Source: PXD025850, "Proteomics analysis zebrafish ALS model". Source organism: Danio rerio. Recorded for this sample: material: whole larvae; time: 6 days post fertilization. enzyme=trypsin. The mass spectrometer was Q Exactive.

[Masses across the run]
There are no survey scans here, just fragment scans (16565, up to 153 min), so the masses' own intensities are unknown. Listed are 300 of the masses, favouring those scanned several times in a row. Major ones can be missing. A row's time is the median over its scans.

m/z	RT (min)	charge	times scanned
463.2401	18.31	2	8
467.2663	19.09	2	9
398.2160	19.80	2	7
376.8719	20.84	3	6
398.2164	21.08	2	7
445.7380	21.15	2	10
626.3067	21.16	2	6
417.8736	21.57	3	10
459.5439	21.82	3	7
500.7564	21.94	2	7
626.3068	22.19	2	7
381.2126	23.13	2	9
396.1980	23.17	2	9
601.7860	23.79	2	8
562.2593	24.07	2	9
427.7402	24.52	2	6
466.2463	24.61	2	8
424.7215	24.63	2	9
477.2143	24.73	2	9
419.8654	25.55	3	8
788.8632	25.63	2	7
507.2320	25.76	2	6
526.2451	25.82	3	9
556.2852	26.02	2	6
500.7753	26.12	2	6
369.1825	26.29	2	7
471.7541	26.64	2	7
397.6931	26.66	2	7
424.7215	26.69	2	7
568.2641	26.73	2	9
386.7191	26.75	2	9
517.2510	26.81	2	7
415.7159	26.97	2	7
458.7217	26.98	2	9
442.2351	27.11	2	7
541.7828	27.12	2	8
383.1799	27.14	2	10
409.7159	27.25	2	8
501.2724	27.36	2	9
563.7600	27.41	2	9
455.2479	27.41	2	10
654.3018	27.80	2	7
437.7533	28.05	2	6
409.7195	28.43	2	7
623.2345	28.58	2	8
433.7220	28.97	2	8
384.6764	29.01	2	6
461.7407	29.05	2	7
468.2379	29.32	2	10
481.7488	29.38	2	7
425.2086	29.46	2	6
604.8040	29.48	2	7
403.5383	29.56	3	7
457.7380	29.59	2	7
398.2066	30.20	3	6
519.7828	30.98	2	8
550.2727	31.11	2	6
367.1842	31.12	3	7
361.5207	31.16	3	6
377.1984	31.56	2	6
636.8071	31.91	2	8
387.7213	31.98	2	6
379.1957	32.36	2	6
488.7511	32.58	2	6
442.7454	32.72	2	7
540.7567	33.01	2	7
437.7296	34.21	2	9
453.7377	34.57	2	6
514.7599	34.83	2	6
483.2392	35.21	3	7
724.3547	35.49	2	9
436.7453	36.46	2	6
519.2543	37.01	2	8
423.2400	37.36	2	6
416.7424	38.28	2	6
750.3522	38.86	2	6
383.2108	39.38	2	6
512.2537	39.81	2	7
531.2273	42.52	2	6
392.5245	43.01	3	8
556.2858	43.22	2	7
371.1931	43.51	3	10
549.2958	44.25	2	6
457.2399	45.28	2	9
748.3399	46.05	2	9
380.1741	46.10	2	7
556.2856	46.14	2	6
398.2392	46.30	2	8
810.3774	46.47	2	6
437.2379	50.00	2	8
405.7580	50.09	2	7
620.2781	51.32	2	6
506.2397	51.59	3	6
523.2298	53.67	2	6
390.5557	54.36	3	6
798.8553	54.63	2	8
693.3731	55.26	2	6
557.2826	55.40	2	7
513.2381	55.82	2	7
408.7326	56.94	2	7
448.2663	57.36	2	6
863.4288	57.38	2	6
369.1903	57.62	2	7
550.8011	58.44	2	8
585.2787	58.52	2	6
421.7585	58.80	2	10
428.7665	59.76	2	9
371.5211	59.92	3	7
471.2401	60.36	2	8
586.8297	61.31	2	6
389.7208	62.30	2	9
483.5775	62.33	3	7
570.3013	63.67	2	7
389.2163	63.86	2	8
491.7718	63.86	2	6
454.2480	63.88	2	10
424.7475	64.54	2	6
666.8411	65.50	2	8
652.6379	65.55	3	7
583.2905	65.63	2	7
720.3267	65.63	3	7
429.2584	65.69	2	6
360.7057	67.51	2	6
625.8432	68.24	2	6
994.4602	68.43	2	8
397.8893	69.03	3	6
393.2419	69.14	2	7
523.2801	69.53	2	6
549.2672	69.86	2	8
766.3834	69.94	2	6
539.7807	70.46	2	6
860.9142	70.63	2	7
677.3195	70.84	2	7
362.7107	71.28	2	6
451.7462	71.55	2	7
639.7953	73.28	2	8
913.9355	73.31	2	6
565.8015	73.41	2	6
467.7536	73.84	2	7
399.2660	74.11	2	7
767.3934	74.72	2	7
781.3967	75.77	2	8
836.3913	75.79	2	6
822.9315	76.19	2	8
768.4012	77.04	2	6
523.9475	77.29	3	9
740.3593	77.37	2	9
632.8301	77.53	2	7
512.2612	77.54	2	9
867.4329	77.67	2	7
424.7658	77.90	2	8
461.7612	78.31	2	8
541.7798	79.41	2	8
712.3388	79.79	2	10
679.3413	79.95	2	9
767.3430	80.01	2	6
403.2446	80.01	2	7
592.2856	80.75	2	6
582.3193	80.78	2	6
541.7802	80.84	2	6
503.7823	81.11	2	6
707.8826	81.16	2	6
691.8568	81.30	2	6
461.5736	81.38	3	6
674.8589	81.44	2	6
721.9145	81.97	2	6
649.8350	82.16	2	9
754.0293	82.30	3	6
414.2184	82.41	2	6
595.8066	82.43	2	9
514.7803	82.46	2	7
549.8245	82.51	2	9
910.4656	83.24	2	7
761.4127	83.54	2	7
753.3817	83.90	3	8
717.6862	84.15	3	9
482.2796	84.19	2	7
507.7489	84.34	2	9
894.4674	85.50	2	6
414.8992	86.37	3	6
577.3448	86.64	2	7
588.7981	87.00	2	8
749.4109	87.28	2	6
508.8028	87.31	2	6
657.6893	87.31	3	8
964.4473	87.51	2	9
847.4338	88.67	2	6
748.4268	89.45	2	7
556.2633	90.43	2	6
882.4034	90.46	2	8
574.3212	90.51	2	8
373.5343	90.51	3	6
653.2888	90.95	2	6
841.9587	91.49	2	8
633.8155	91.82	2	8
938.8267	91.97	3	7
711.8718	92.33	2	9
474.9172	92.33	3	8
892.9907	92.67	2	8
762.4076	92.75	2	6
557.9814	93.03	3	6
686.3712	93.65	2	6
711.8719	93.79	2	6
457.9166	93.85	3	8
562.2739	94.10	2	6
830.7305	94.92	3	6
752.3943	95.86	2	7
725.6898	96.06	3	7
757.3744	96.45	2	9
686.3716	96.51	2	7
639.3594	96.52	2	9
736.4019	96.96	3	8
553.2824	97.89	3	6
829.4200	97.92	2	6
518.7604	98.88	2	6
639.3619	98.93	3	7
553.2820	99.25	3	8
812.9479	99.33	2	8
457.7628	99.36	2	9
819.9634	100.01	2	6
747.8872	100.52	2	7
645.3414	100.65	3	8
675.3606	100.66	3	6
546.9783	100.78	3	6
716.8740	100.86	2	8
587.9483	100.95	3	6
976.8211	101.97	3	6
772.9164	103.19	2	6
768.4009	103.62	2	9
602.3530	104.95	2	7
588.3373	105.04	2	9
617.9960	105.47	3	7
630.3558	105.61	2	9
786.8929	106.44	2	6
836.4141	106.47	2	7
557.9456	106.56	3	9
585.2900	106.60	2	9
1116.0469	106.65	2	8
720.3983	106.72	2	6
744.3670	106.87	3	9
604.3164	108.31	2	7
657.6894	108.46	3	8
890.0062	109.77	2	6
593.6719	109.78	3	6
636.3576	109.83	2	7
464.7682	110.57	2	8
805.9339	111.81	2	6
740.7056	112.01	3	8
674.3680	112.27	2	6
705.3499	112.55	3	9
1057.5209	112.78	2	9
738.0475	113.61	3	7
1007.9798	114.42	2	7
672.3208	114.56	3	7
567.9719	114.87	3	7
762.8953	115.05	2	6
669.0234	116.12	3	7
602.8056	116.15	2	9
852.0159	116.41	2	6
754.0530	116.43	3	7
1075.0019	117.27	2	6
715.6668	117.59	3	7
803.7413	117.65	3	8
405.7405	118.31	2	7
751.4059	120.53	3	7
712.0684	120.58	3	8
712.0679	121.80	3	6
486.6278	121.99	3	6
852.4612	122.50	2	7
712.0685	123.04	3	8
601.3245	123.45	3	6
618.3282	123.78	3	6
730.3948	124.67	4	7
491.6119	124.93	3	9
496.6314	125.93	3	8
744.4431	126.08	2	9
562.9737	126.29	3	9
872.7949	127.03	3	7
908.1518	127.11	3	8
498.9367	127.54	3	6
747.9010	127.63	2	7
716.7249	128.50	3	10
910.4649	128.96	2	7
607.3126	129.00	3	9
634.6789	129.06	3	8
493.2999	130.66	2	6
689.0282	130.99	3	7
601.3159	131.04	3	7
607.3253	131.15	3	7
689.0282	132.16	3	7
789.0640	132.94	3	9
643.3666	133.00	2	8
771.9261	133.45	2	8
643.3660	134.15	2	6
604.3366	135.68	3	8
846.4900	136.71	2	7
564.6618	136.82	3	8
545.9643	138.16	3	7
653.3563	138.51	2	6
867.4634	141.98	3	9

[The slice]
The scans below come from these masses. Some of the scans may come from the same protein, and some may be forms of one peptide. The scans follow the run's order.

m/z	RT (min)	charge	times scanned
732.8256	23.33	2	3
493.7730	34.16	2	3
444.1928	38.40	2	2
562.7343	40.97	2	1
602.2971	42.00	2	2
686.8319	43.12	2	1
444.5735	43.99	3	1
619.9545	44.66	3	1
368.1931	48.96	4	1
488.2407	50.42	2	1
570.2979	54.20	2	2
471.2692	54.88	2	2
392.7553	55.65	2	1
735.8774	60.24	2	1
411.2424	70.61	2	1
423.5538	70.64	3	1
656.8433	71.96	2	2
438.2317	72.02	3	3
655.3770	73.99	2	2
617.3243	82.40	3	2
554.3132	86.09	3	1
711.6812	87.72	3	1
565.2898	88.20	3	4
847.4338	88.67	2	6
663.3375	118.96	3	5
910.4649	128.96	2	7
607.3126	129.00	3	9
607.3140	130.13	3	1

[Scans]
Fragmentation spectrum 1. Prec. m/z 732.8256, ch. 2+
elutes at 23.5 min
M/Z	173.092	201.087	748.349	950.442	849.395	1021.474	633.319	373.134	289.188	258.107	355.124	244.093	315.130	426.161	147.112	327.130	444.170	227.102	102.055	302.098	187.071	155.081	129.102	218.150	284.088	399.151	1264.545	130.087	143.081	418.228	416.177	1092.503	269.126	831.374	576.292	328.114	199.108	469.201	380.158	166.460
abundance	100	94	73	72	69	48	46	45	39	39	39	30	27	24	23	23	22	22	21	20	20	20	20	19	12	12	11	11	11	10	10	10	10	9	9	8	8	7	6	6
Candidate peptides: {"AADDDDNTKTEAAK": "99%"}
Assigned peaks: y1 +K = 147.112; y2 +A = 218.150; y3 +A = 289.188; y4 +E = 418.228; b2 +AA = 143.081; b3 +D = 258.107; b4 +D = 373.134; y1-H2O = 129.102; y1-NH3 = 130.087; b4-H2O = 355.124; internal ADD = 302.098; imm. E = 102.055

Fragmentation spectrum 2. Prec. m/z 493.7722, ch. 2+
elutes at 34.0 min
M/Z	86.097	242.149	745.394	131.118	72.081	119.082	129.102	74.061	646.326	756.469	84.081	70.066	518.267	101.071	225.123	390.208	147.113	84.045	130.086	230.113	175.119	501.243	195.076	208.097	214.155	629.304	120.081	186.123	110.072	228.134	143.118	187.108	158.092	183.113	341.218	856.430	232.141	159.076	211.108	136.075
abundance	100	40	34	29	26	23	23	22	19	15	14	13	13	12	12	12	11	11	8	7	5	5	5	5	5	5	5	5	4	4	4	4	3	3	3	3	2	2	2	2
Candidate peptides: {"LQVQQGTGR": "99%"}
Assigned peaks: y1 +R = 175.119; y2 +G = 232.141; y4 +GT = 390.208; y5 +Q = 518.267; y6 +Q = 646.326; y7 +V = 745.394; b2 +LQ = 242.149; b3 +V = 341.218; y1-NH3 = 158.092; y5-NH3 = 501.243; y6-NH3 = 629.304; y8-NH3 = 856.430; b2-NH3 = 225.123; a2 = 214.155; internal GT = 159.076; internal QV = 228.134; imm. V = 72.081; imm. T = 74.061; imm. Q-NH3 = 84.045; imm. L/I = 86.097; imm. Q = 101.071

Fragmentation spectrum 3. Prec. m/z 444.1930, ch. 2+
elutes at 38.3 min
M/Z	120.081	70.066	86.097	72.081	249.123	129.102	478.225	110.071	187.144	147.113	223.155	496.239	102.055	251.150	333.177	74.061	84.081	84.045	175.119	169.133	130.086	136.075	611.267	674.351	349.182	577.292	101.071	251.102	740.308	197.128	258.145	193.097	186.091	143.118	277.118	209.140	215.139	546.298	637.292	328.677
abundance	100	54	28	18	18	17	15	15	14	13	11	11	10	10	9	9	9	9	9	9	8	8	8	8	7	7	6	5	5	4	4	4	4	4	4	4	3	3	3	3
Candidate peptides: {"FEDYGEK": "99%"}
Assigned peaks: y1 +K = 147.113; y3 +GE = 333.177; y4 +Y = 496.239; y5 +D = 611.267; y6 +E = 740.308; b2 +FE = 277.118; y1-H2O = 129.102; y1-NH3 = 130.086; y2-H2O = 258.145; y4-H2O = 478.225; a2 = 249.123; imm. E-H2O = 84.045; imm. K-NH3 = 84.081; imm. E = 102.055; imm. F = 120.081; imm. Y = 136.075

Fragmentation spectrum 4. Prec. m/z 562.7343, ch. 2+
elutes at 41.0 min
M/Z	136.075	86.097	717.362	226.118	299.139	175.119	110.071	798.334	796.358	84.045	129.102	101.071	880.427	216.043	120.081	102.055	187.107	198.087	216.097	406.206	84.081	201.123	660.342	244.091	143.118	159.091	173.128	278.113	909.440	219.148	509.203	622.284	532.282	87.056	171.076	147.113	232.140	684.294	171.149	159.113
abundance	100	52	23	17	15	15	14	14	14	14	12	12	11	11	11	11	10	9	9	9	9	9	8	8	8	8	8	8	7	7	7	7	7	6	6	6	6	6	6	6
Candidate peptides: {"YYNYDSSGR": "99%"}
Assigned peaks: y1 +R = 175.119; y2 +G = 232.140; y4 +SS = 406.206; y6 +YD = 684.294; y7 +N = 798.334; a2 = 299.139; imm. N = 87.056; imm. Y = 136.075

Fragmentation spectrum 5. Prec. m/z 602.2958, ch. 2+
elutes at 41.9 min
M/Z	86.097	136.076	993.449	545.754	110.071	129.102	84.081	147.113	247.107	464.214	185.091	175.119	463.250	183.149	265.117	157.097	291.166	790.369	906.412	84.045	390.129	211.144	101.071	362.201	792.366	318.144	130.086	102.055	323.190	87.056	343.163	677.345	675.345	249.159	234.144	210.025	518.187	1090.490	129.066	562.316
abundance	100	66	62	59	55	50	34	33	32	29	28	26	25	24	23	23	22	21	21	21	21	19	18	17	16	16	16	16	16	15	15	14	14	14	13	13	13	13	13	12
Candidate peptides: {"LPSNDDVTAGSK": "99%"}
Assigned peaks: y1 +K = 147.113; y2 +S = 234.144; y3 +G = 291.166; y4 +A = 362.201; y5 +T = 463.250; y6 +V = 562.316; y7 +D = 677.345; y8 +D = 792.366; y9 +N = 906.412; y10 +S = 993.449; y11 +P = 1090.490; y11 2+ = 545.754; b2 +LP = 211.144; y1-H2O = 129.102; y1-NH3 = 130.086; a2 = 183.149; internal AG-CO = 101.071; internal AG = 129.066; internal PS-CO = 157.097; internal PS = 185.091; imm. K-NH3 = 84.081; imm. L/I = 86.097; imm. N = 87.056

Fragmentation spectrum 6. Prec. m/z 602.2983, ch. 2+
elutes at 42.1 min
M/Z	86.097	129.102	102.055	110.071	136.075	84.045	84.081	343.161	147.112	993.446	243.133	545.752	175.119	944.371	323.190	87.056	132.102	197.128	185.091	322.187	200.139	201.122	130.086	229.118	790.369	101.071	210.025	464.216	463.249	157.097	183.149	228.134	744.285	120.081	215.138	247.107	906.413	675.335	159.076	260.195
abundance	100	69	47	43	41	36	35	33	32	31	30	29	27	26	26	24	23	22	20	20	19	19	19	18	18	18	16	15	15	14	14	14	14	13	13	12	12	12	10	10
Same precursor as scan 5 and at about the same time. Recurring here: that scan's y1, y5, y9, y10 and y11 2+.
Candidate peptides: {"LPSNDDVTAGSK": "90%"}
Assigned peaks: y1 +K = 147.112; y5 = 463.249; y9 = 906.413; y10 +S = 993.446; y11 2+ +P = 545.752; y1-H2O = 129.102; y1-NH3 = 130.086; a2 = 183.149; imm. K-NH3 = 84.081; imm. L/I = 86.097; imm. N = 87.056

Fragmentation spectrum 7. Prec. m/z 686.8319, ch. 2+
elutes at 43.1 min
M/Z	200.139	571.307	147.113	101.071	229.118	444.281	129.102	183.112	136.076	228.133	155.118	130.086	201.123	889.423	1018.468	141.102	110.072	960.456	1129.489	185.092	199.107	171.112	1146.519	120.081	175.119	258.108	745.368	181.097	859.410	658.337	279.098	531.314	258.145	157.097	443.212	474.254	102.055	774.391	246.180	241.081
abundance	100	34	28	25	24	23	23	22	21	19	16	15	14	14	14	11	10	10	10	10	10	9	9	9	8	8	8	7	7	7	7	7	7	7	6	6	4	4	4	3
Candidate peptides: {"LDSPTNSSPPTEK": "99%"}
Assigned peaks: y1 +K = 147.113; y4 +PTE = 474.254; y5 +P = 571.307; y6 +S = 658.337; y7 +S = 745.368; y8 +N = 859.410; y9 +T = 960.456; b2 +LD = 229.118; y1-H2O = 129.102; y1-NH3 = 130.086; y2-H2O = 258.145; a2 = 201.123; imm. E = 102.055

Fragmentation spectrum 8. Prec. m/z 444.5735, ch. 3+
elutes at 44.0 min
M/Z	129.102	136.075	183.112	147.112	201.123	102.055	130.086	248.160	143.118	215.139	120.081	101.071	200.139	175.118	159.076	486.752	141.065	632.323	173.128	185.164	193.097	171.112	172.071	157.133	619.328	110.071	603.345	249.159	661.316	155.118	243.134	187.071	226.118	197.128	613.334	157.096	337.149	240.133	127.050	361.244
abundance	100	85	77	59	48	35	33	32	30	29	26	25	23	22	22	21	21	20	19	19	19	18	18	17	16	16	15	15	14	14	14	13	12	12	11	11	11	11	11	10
Candidate peptides: {"EVIENKEEITK": "90%"}
Assigned peaks: y1 +K = 147.112; y2 +T = 248.160; y3 +I = 361.244; y5 +EE = 619.328; y1-H2O = 129.102; y1-NH3 = 130.086; y8-H2O 2+ = 486.752; a1 = 102.055; a2 = 201.123

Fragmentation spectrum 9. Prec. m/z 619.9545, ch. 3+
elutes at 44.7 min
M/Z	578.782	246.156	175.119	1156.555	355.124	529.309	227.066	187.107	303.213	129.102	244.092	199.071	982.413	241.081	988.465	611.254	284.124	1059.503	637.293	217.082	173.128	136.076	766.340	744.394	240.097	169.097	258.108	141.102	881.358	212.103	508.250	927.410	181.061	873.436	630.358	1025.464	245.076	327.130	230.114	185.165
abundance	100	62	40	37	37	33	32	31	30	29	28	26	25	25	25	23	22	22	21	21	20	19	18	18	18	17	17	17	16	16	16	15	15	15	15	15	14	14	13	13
Candidate peptides: {"EDQESLPADENTPEKR": "99%"}
Assigned peaks: y1 +R = 175.119; y2 +K = 303.213; y4 +PE = 529.309; y5 +T = 630.358; y6 +N = 744.394; y7 +E = 873.436; y8 +D = 988.465; y9 +A = 1059.503; y10 +P = 1156.555; y10 2+ = 578.782; b2 +ED = 245.076; b2-H2O = 227.066; b3-H2O = 355.124; a2 = 217.082; internal PA-CO = 141.102; internal PA = 169.097; internal QE-CO = 230.114; internal QE-H2O = 240.097; internal DQ = 244.092; internal QE = 258.108; internal PAD = 284.124

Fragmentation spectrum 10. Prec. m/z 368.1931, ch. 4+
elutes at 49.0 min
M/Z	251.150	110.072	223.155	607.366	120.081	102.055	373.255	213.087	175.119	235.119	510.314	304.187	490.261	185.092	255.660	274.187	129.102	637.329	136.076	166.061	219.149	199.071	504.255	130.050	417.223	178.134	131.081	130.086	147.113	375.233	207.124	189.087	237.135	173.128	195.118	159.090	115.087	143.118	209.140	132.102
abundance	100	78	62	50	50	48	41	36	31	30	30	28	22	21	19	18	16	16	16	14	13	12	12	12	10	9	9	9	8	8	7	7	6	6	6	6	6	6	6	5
Candidate peptides: {"HLPSSEPDPHVVR": "99%"}
Assigned peaks: y1 +R = 175.119; y2 +V = 274.187; y3 +V = 373.255; y4 +H = 510.314; y4 2+ = 255.660; y5 +P = 607.366; y5 2+ = 304.187; b2 +HL = 251.150; b4-H2O = 417.223; b5-H2O = 504.255; a2 = 223.155; internal PS = 185.092; internal PH-CO = 207.124; internal HV-CO = 209.140; internal PD = 213.087; internal PH = 235.119; internal HV = 237.135; imm. E = 102.055; imm. H = 110.072

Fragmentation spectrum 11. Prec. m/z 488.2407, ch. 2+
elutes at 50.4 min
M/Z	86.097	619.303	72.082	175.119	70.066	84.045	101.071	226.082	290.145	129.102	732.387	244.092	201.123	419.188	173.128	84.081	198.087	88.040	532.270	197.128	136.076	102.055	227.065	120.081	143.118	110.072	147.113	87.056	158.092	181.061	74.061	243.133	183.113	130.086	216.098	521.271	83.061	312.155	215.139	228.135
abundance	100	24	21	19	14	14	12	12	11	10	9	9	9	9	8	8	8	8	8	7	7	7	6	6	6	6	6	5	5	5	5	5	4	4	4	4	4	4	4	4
Candidate peptides: {"QDISLEDR": "99%"}
Assigned peaks: y1 +R = 175.119; y2 +D = 290.145; y3 +E = 419.188; y4 +L = 532.270; y5 +S = 619.303; y6 +I = 732.387; b2 +QD = 244.092; y1-NH3 = 158.092; b2-H2O = 226.082; b2-NH3 = 227.065; a1 = 101.071; a2 = 216.098; internal IS-CO = 173.128; internal IS-H2O = 183.113; internal IS = 201.123; internal LE-CO = 215.139; internal LE = 243.133; imm. E-H2O = 84.045; imm. L/I = 86.097; imm. D = 88.040; imm. E = 102.055

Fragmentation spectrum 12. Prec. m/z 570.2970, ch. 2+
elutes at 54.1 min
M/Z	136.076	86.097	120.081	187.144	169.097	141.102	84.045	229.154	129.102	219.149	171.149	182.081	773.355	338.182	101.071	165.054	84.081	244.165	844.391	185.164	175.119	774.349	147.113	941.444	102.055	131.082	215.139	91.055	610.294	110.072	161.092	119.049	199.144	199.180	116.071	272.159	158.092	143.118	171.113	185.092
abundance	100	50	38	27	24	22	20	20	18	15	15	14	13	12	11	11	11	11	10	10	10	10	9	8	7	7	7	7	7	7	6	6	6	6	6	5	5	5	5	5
Candidate peptides: {"VVPAYTGNYR": "99%"}
Assigned peaks: y1 +R = 175.119; y2 +Y = 338.182; y5 +TGN = 610.294; y6 +Y = 773.355; y7 +A = 844.391; y8 +P = 941.444; b2 +VV = 199.144; y1-NH3 = 158.092; a2 = 171.149; imm. Y = 136.076

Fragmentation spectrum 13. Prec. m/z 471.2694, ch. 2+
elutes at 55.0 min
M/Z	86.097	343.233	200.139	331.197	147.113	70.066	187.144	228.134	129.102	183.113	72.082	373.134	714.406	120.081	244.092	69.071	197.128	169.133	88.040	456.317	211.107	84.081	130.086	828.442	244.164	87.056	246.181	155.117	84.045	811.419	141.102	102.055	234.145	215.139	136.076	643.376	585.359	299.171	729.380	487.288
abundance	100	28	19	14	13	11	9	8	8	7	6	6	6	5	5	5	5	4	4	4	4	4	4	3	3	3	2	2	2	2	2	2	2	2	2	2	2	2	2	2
Candidate peptides: {"INEEIPVK": "99%"}
Assigned peaks: y1 +K = 147.113; y2 +V = 246.181; y3 +P = 343.233; y4 +I = 456.317; y5 +E = 585.359; y6 +E = 714.406; y7 +N = 828.442; b2 +IN = 228.134; y1-H2O = 129.102; y1-NH3 = 130.086; y7-NH3 = 811.419; b2-NH3 = 211.107; a2 = 200.139; internal PV-CO = 169.133; internal PV = 197.128; internal NE = 244.092; internal NEE = 373.134; imm. P = 70.066; imm. V = 72.082; imm. E-H2O = 84.045; imm. K-NH3 = 84.081; imm. L/I = 86.097; imm. N = 87.056; imm. E = 102.055
Probably mixed in: NLAGVGVPSK (2+, m/z 471.27): y2 = 234.145; b3 = 299.171; y3 = 331.197; y5 = 487.288; y7 = 643.376

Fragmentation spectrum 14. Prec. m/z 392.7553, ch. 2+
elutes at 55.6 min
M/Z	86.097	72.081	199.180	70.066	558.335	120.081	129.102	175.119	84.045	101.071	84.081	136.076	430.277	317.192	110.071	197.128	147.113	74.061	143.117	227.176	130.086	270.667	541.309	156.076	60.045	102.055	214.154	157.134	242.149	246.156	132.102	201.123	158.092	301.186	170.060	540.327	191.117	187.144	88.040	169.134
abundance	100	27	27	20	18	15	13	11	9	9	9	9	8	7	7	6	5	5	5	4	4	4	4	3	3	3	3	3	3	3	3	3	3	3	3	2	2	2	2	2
Candidate peptides: {"LIQIAAR": "85%"}
Assigned peaks: y1 +R = 175.119; y2 +A = 246.156; y3 +A = 317.192; y4 +I = 430.277; y5 +Q = 558.335; b2 +LI = 227.176; y1-NH3 = 158.092; y5-NH3 = 541.309; a2 = 199.180; internal IQ-CO = 214.154; internal IQ = 242.149; imm. Q-NH3 = 84.045; imm. L/I = 86.097; imm. Q = 101.071

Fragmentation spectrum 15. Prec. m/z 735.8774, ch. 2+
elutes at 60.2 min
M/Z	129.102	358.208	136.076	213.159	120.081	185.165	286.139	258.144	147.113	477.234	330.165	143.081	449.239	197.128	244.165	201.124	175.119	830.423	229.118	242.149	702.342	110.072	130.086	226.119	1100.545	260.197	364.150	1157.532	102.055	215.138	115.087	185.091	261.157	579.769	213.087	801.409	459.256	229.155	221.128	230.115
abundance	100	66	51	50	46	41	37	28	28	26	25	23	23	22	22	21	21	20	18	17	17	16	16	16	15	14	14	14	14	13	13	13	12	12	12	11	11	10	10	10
Candidate peptides: {"AAVEGELVNETPGGK": "99%"}
Assigned peaks: y1 +K = 147.113; y3 +GG = 261.157; y4 +P = 358.208; y5 +T = 459.256; y7 +NE = 702.342; y8 +V = 801.409; b2 +AA = 143.081; b3 +V = 242.149; y1-H2O = 129.102; y1-NH3 = 130.086; y9-NH3 2+ = 449.239; a2 = 115.087; internal VEG = 286.139; imm. E = 102.055

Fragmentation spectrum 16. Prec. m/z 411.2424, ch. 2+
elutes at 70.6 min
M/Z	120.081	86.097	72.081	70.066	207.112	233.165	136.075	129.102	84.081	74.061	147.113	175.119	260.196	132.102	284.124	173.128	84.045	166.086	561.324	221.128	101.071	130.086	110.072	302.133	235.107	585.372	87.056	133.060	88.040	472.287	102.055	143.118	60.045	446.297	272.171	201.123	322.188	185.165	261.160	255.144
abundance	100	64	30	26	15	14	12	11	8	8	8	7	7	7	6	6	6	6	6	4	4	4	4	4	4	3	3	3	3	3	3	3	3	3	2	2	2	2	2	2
Candidate peptides: {"FLDSVIK": "50%"}
Assigned peaks: y1 +K = 147.113; y2 +I = 260.196; y4 +SV = 446.297; y5 +D = 561.324; b2 +FL = 261.160; y1-H2O = 129.102; y1-NH3 = 130.086; a2 = 233.165; internal DSV-H2O = 284.124; internal DSV = 302.133; imm. S = 60.045; imm. V = 72.081; imm. K-NH3 = 84.081; imm. L/I = 86.097; imm. D = 88.040; imm. F = 120.081

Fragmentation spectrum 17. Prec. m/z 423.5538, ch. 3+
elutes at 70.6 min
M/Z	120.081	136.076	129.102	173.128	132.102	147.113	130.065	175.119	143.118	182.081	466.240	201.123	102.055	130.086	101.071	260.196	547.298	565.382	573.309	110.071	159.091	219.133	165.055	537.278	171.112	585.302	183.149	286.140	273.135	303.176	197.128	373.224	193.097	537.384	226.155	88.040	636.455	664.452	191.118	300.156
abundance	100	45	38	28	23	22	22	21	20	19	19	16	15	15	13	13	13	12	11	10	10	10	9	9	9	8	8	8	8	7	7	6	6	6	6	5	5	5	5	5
Candidate peptides: {"KPFPDFAYQR": "99%"}
Assigned peaks: y1 +R = 175.119; y2 +Q = 303.176; y3 +Y = 466.240; y4 +A = 537.278; b2 +KP = 226.155; b3 +F = 373.224; b5 +PD = 585.302; imm. D = 88.040; imm. Q = 101.071; imm. F = 120.081; imm. Y = 136.076

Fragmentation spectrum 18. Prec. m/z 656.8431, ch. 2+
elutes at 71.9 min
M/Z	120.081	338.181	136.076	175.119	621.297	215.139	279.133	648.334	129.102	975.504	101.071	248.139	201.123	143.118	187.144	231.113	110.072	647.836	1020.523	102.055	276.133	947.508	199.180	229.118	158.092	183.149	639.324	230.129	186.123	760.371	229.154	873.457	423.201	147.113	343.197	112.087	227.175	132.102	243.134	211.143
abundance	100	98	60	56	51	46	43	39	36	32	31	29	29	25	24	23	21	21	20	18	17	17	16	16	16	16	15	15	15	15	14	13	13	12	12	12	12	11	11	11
Candidate peptides: {"QFFLRPGEYR": "99%"}
Assigned peaks: y1 +R = 175.119; y2 +Y = 338.181; y5 +PGE = 621.297; b2 +QF = 276.133; b3 +F = 423.201; b8 = 975.504; y1-NH3 = 158.092; y6-NH3 = 760.371; y7-NH3 = 873.457; y8-NH3 = 1020.523; a1 = 101.071; a2 = 248.139; a8 = 947.508; p-H2O 2+ = 647.836; p-NH3 2+ = 648.334; imm. E = 102.055; imm. R-NH3 = 112.087; imm. F = 120.081; imm. Y = 136.076

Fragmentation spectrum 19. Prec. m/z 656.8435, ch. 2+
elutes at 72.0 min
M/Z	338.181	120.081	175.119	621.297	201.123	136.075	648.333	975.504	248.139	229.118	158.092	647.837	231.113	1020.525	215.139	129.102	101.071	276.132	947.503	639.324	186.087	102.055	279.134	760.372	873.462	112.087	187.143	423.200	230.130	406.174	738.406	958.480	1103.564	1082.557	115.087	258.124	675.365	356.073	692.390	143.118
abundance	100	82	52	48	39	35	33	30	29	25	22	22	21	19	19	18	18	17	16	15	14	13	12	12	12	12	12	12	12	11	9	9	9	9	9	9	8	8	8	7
Same precursor as scan 18 and at about the same time. The peaks in common include scan 18's b2, b3, b8, y1, y2 and y5.
Candidate peptides: {"QFFLRPGEYR": "99%"}
Assigned peaks: y1 +R = 175.119; y2 +Y = 338.181; y5 +PGE = 621.297; b2 +QF = 276.132; b3 +F = 423.200; b5 +LR = 692.390; b8 +PGE = 975.504; y1-NH3 = 158.092; y6-NH3 = 760.372; y7-NH3 = 873.462; y8-NH3 = 1020.525; b2-H2O = 258.124; b3-NH3 = 406.174; b5-NH3 = 675.365; b8-NH3 = 958.480; a1 = 101.071; a2 = 248.139; a8 = 947.503; p-H2O 2+ = 647.837; p-NH3 2+ = 648.333; imm. E = 102.055; imm. R-NH3 = 112.087; imm. F = 120.081; imm. Y = 136.075

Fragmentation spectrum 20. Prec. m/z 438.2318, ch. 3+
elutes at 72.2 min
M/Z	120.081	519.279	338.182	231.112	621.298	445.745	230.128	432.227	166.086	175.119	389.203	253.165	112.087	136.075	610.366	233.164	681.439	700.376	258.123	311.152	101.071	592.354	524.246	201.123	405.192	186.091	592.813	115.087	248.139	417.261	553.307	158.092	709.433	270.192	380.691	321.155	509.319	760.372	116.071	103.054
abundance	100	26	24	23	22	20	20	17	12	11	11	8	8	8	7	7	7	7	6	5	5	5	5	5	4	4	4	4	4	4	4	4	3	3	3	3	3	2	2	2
Same neutral mass as scan 19, in a different charge state and at about the same time. Shared peaks include that scan's y1, y2 and y5.
Candidate peptides: {"QFFLRPGEYR": "99%"}
Assigned peaks: y1 +R = 175.119; y2 +Y = 338.182; y4 +GE = 524.246; y5 +P = 621.298; y5 2+ = 311.152; y6 2+ +R = 389.203; y7 2+ +L = 445.745; y8 2+ +F = 519.279; y9 2+ +F = 592.813; y1-NH3 = 158.092; y2-NH3 = 321.155; y6-NH3 = 760.372; y6-NH3 2+ = 380.691; b2-H2O = 258.123; b3-H2O = 405.192; a1 = 101.071; a2 = 248.139; p-H2O 3+ = 432.227; internal LR = 270.192; internal FLR = 417.261; imm. R-NH3 = 112.087; imm. F = 120.081; imm. Y = 136.075

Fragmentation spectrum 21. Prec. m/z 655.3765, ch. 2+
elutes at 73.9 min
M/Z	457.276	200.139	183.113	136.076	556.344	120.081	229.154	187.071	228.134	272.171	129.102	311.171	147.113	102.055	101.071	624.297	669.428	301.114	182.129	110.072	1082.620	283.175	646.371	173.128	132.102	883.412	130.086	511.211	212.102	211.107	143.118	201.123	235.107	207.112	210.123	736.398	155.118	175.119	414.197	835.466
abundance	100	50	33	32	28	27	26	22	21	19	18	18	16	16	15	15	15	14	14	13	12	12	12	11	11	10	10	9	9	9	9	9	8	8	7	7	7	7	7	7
Candidate peptides: {"QVGENLIVPGGVK": "99%"}
Assigned peaks: y1 +K = 147.113; y5 = 457.276; y6 +V = 556.344; y7 +I = 669.428; y11 = 1082.620; b2 +QV = 228.134; b4 +GE = 414.197; y1-H2O = 129.102; y1-NH3 = 130.086; y2-NH3 = 229.154; b2-H2O = 210.123; b2-NH3 = 211.107; b5-NH3 = 511.211; b6-NH3 = 624.297; b7-H2O = 736.398; b8-H2O = 835.466; a1 = 101.071; a2 = 200.139; p-H2O 2+ = 646.371; internal GE = 187.071; internal PGG = 212.102; internal GEN = 301.114; internal VPGG = 311.171; imm. E = 102.055

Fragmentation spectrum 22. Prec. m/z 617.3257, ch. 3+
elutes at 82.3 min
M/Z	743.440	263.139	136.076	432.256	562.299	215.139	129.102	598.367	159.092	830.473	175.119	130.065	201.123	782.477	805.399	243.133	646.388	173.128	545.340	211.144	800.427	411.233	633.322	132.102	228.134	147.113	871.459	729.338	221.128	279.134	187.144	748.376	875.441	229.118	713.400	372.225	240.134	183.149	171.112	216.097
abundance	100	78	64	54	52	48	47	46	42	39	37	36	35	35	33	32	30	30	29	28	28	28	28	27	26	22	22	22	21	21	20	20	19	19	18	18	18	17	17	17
Candidate peptides: {"RYIEWGSQSPTIGSLR": "99%"}
Assigned peaks: y1 +R = 175.119; y4 +GSL = 432.256; y5 +I = 545.340; y6 +T = 646.388; y7 +P = 743.440; y7 2+ = 372.225; y8 +S = 830.473; b4 = 562.299; b5 +W = 748.376; b6 +G = 805.399; imm. Y = 136.076; imm. W = 159.092

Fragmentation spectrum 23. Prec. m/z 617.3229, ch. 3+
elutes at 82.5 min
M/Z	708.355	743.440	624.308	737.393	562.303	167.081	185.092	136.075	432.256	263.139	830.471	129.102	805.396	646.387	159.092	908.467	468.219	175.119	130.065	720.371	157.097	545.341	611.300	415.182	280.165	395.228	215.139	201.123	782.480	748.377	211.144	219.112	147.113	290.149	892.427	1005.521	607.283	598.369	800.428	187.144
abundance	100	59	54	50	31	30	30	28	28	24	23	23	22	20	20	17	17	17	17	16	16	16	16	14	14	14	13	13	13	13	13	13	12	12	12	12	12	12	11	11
The same precursor as scan 22 and at about the same time. Recurring here: that scan's b5, b6, y1, y4, y5, y6, y7 and y8.
Candidate peptides: {"RYIEWGSQSPTIGSLR": "99%"}
Assigned peaks: y1 +R = 175.119; y4 +GSL = 432.256; y5 +I = 545.341; y6 +T = 646.387; y7 +P = 743.440; y8 +S = 830.471; b4 = 562.303; b5 +W = 748.377; b6 +G = 805.396; b7 +S = 892.427; imm. Y = 136.075; imm. W = 159.092

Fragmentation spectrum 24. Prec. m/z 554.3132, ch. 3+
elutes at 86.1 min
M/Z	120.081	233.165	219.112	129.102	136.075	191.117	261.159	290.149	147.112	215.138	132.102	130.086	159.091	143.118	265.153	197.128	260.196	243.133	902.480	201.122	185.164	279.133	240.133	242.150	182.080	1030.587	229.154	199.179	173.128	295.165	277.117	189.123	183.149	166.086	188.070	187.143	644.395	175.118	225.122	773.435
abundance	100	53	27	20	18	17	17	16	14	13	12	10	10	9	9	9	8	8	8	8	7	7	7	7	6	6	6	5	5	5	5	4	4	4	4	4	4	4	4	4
Candidate peptides: {"FIELQKEEAEALIK": "90%"}
Assigned peaks: y1 +K = 147.112; y2 +I = 260.196; y3 2+ +L = 187.143; y6 +AEA = 644.395; y7 +E = 773.435; y8 +E = 902.480; b2 +FI = 261.159; y1-H2O = 129.102; y1-NH3 = 130.086; a2 = 233.165; internal IE-CO = 215.138; internal IE-H2O = 225.122; internal LQ = 242.150; internal IE = 243.133; imm. F = 120.081

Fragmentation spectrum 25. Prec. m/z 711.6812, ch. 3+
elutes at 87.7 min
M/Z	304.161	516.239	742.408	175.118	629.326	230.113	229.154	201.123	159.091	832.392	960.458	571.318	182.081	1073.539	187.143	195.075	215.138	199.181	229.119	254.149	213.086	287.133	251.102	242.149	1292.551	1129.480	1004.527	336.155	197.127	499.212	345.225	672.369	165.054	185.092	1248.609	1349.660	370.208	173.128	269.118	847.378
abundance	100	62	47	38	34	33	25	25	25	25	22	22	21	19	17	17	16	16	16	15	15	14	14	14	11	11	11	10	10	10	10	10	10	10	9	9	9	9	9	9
Candidate peptides: {"TQGVFNHTEDYVLLPDER": "99%"}
Assigned peaks: y1 +R = 175.118; y2 +E = 304.161; y4 +PD = 516.239; y5 +L = 629.326; y6 +L = 742.408; y8 +YV = 1004.527; y10 +ED = 1248.609; y11 +T = 1349.660; b2 +TQ = 230.113; b3 +G = 287.133; b10 = 1129.480; b11 +Y = 1292.551; y4-NH3 = 499.212; b2-NH3 = 213.086

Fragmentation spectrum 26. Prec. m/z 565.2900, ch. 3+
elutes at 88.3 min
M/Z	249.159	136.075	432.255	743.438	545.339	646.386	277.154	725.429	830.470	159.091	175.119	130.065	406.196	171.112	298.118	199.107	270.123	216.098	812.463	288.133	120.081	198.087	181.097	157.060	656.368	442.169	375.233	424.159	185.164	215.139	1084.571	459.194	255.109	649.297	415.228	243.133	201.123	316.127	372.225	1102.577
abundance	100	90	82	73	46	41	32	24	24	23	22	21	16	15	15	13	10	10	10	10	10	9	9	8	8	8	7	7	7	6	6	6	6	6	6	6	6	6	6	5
Compared with scan 23, the neutral mass is about 156.10 Da lighter. Shared peaks include that scan's y1, y4, y5, y6, y7 and y8. Shifted by that mass: scan 23's b4 to 406.196 (b3 here), b6 to 649.297 (b5 here).
Candidate peptides: {"YIEWGSQSPTIGSLR": "99%"}
Assigned peaks: y1 +R = 175.119; y3 +SL = 375.233; y4 +G = 432.255; y5 +I = 545.339; y6 +T = 646.386; y7 +P = 743.438; y7 2+ = 372.225; y8 +S = 830.470; y11 +GSQ = 1102.577; b2 +YI = 277.154; b3 +E = 406.196; b5 +WG = 649.297; y4-NH3 = 415.228; y7-H2O = 725.429; y8-H2O = 812.463; y11-H2O = 1084.571; a2 = 249.159; internal IG = 171.112; internal PT-H2O = 181.097; internal SQ-H2O = 198.087; internal PT = 199.107; internal SL = 201.123; internal TI = 215.139; internal SQ = 216.098; internal IE = 243.133; internal EW-CO = 288.133; internal EW-H2O = 298.118; internal EW = 316.127; internal WGSQ = 459.194; imm. Y = 136.075; imm. W = 159.091

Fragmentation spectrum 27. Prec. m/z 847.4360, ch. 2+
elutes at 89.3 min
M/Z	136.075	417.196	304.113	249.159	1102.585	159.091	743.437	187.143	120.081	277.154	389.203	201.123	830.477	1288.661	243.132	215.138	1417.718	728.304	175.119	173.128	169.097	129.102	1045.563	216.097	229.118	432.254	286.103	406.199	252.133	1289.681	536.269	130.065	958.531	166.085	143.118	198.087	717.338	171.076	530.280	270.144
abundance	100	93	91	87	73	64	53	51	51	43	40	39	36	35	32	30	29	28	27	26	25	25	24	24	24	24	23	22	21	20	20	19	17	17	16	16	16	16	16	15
The same neutral mass as scan 26, in a different charge state. Shared peaks include that scan's b2, b3, y1, y4, y7, y8 and y11.
Candidate peptides: {"YIEWGSQSPTIGSLR": "90%"}
Assigned peaks: y1 +R = 175.119; y4 +GSL = 432.254; y7 +PTI = 743.437; y8 +S = 830.477; y9 +Q = 958.531; y10 +S = 1045.563; y11 +G = 1102.585; y12 +W = 1288.661; y13 +E = 1417.718; b2 +YI = 277.154; b3 +E = 406.199; a2 = 249.159; internal SL-CO = 173.128; internal TI-CO = 187.143; internal SQ-H2O = 198.087; internal SL = 201.123; internal TI = 215.138; internal SQ = 216.097; internal IE = 243.132; imm. Y = 136.075; imm. W = 159.091

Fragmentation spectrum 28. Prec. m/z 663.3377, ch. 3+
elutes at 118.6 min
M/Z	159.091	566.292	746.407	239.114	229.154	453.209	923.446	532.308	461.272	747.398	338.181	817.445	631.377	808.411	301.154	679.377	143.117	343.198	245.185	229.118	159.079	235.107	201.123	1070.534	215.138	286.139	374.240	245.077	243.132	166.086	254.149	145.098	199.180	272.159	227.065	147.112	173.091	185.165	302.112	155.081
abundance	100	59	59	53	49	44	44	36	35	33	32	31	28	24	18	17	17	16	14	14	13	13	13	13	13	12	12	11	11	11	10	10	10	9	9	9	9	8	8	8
Candidate peptides: {"THVDILEDFTADVASNLK": "99%"}
Assigned peaks: y1 +K = 147.112; y3 +NL = 374.240; y4 +S = 461.272; y5 +A = 532.308; y6 +V = 631.377; y7 +D = 746.407; y8 +A = 817.445; b2 +TH = 239.114; b3 +V = 338.181; b4 +D = 453.209; b5 +I = 566.292; b6 +L = 679.377; b7 +E = 808.411; b8 +D = 923.446; internal TA-CO = 145.098; internal TA-H2O = 155.081; internal TA = 173.091; internal DI-CO = 201.123; internal LE-CO = 215.138; internal ED-H2O = 227.065; internal DI = 229.118; internal LE = 243.132; internal ED = 245.077; internal ADV = 286.139

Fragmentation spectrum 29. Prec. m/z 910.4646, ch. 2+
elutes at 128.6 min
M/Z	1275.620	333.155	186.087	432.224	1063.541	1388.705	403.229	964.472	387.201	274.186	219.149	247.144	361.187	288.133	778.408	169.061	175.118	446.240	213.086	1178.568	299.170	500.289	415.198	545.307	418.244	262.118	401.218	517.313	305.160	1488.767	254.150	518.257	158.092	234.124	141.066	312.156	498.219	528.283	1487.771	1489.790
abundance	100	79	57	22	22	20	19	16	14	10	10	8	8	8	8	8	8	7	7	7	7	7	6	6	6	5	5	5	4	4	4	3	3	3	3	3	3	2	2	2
Candidate peptides: {"ANFVLPDVGEFLDEVR": "99%"}
Assigned peaks: y1 +R = 175.118; y2 +V = 274.186; y3 +E = 403.229; y4 +D = 518.257; y6 +FL = 778.408; y8 +GE = 964.472; y9 +V = 1063.541; y10 +D = 1178.568; y11 +P = 1275.620; y12 +L = 1388.705; y13 +V = 1487.771; b2 +AN = 186.087; b3 +F = 333.155; b4 +V = 432.224; b5 +L = 545.307; b2-NH3 = 169.061; b4-NH3 = 415.198; b5-NH3 = 528.283; a2 = 158.092; a3 = 305.160; a5 = 517.313; internal PD = 213.086; internal FV-CO = 219.149; internal NF-CO = 234.124; internal FV = 247.144; internal NF = 262.118; internal PDV = 312.156; internal NFV = 361.187; internal PDVGE = 498.219

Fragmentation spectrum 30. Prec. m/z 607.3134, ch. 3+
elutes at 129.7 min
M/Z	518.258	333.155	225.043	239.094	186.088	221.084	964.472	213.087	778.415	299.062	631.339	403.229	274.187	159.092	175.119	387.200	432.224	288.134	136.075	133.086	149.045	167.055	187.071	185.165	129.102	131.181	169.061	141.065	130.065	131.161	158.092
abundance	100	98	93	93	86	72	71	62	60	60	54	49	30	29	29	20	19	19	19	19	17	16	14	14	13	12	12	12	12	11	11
The same neutral mass as scan 29, at another charge. Shared peaks include scan 29's b3, b4, y1, y2, y3, y4, y6 and y8.
Candidate peptides: {"ANFVLPDVGEFLDEVR": "99%"}
Assigned peaks: y1 +R = 175.119; y2 +V = 274.187; y3 +E = 403.229; y4 +D = 518.258; y5 +L = 631.339; y6 +F = 778.415; y8 +GE = 964.472; b2 +AN = 186.088; b3 +F = 333.155; b4 +V = 432.224; b2-NH3 = 169.061; a2 = 158.092; internal GE = 187.071; internal PD = 213.087

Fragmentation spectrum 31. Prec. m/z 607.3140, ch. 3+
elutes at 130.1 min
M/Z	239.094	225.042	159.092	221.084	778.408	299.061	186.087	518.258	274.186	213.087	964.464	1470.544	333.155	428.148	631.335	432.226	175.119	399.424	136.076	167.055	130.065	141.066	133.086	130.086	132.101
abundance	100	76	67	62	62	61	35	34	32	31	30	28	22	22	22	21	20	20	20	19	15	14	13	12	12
Same precursor as scan 30 and at about the same time. Shared peaks include that scan's b3, b4, y1, y2, y4, y5, y6 and y8.
Candidate peptides: {"ANFVLPDVGEFLDEVR": "99%"}
Assigned peaks: y1 +R = 175.119; y2 +V = 274.186; y4 +DE = 518.258; y5 +L = 631.335; y6 +F = 778.408; y8 +GE = 964.464; b2 +AN = 186.087; b3 +F = 333.155; b4 +V = 432.226

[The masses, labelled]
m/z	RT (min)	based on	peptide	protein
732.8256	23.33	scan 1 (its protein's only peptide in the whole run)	AADDDDNTKTEAAK	scg3 (rests on one peptide)
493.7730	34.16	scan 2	LQVQQGTGR	crmp1
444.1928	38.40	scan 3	FEDYGEK	hnrnpul1l
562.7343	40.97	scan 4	YYNYDSSGR	gba2
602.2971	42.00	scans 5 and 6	LPSNDDVTAGSK	gpatch8
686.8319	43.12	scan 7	LDSPTNSSPPTEK	gba2
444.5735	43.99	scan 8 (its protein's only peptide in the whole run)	EVIENKEEITK	psmb4 (rests on one peptide)
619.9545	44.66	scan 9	EDQESLPADENTPEKR	rcvrn2
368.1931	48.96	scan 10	HLPSSEPDPHVVR	hnrnpul1l
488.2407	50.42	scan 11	QDISLEDR	hnrnpul1l
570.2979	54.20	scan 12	VVPAYTGNYR	crygmx
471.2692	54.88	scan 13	INEEIPVK	hnrnpul1l
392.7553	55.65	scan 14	LIQIAAR	hnrnpul1l
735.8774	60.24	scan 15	AAVEGELVNETPGGK	gpatch8
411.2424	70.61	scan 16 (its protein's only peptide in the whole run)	FLDSVIK (uncertain)	endoub, if the peptide is right (rests on one peptide)
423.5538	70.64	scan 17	KPFPDFAYQR	crmp1
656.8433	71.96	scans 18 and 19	QFFLRPGEYR	crygmx
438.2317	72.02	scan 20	QFFLRPGEYR	crygmx
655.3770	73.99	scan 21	QVGENLIVPGGVK	crmp1
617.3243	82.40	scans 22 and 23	RYIEWGSQSPTIGSLR	crygmx
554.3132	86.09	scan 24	FIELQKEEAEALIK	hnrnpul1l
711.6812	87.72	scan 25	TQGVFNHTEDYVLLPDER	cstf1
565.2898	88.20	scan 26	YIEWGSQSPTIGSLR	crygmx
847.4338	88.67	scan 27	YIEWGSQSPTIGSLR	crygmx
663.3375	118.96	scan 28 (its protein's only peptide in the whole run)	THVDILEDFTADVASNLK	umps (rests on one peptide)
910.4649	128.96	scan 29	ANFVLPDVGEFLDEVR	hnrnpul1l
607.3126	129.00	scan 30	ANFVLPDVGEFLDEVR	hnrnpul1l
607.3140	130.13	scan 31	ANFVLPDVGEFLDEVR	hnrnpul1l

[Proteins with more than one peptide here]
- Scans 2, 17 and 21: 3 peptides of Dihydropyrimidinase-related protein 1 (crmp1, A0A8M2B701). These scans cover residues 146-158, 561-569 and 574-583 of its 674 residues.
- Scans 3, 10, 11, 13, 14, 24, 29, 30 and 31: 7 peptides of Heterogeneous nuclear ribonucleoprotein U-like protein 1 (hnrnpul1l, A0A8M1RF06). These scans cover residues 321-341, 374-380, 459-466, 549-555 and 621-650 of its 873 residues.
- Scans 4 and 7: 2 peptides of Non-lysosomal glucosylceramidase (gba2, E7F5W0). These scans cover residues 316-328 and 683-691 of its 851 residues.
- Scans 5, 6 and 15: 2 peptides of G patch domain-containing 8 (gpatch8, I3IS56). These scans cover residues 644-655 and 675-689 of its 1498 residues.
- Scans 12, 18, 19, 20, 22, 23, 26 and 27: 4 peptides of Crygmx protein (crygmx, Q5XTN0). These scans cover residues 81-90 and 144-169 of its 175 residues.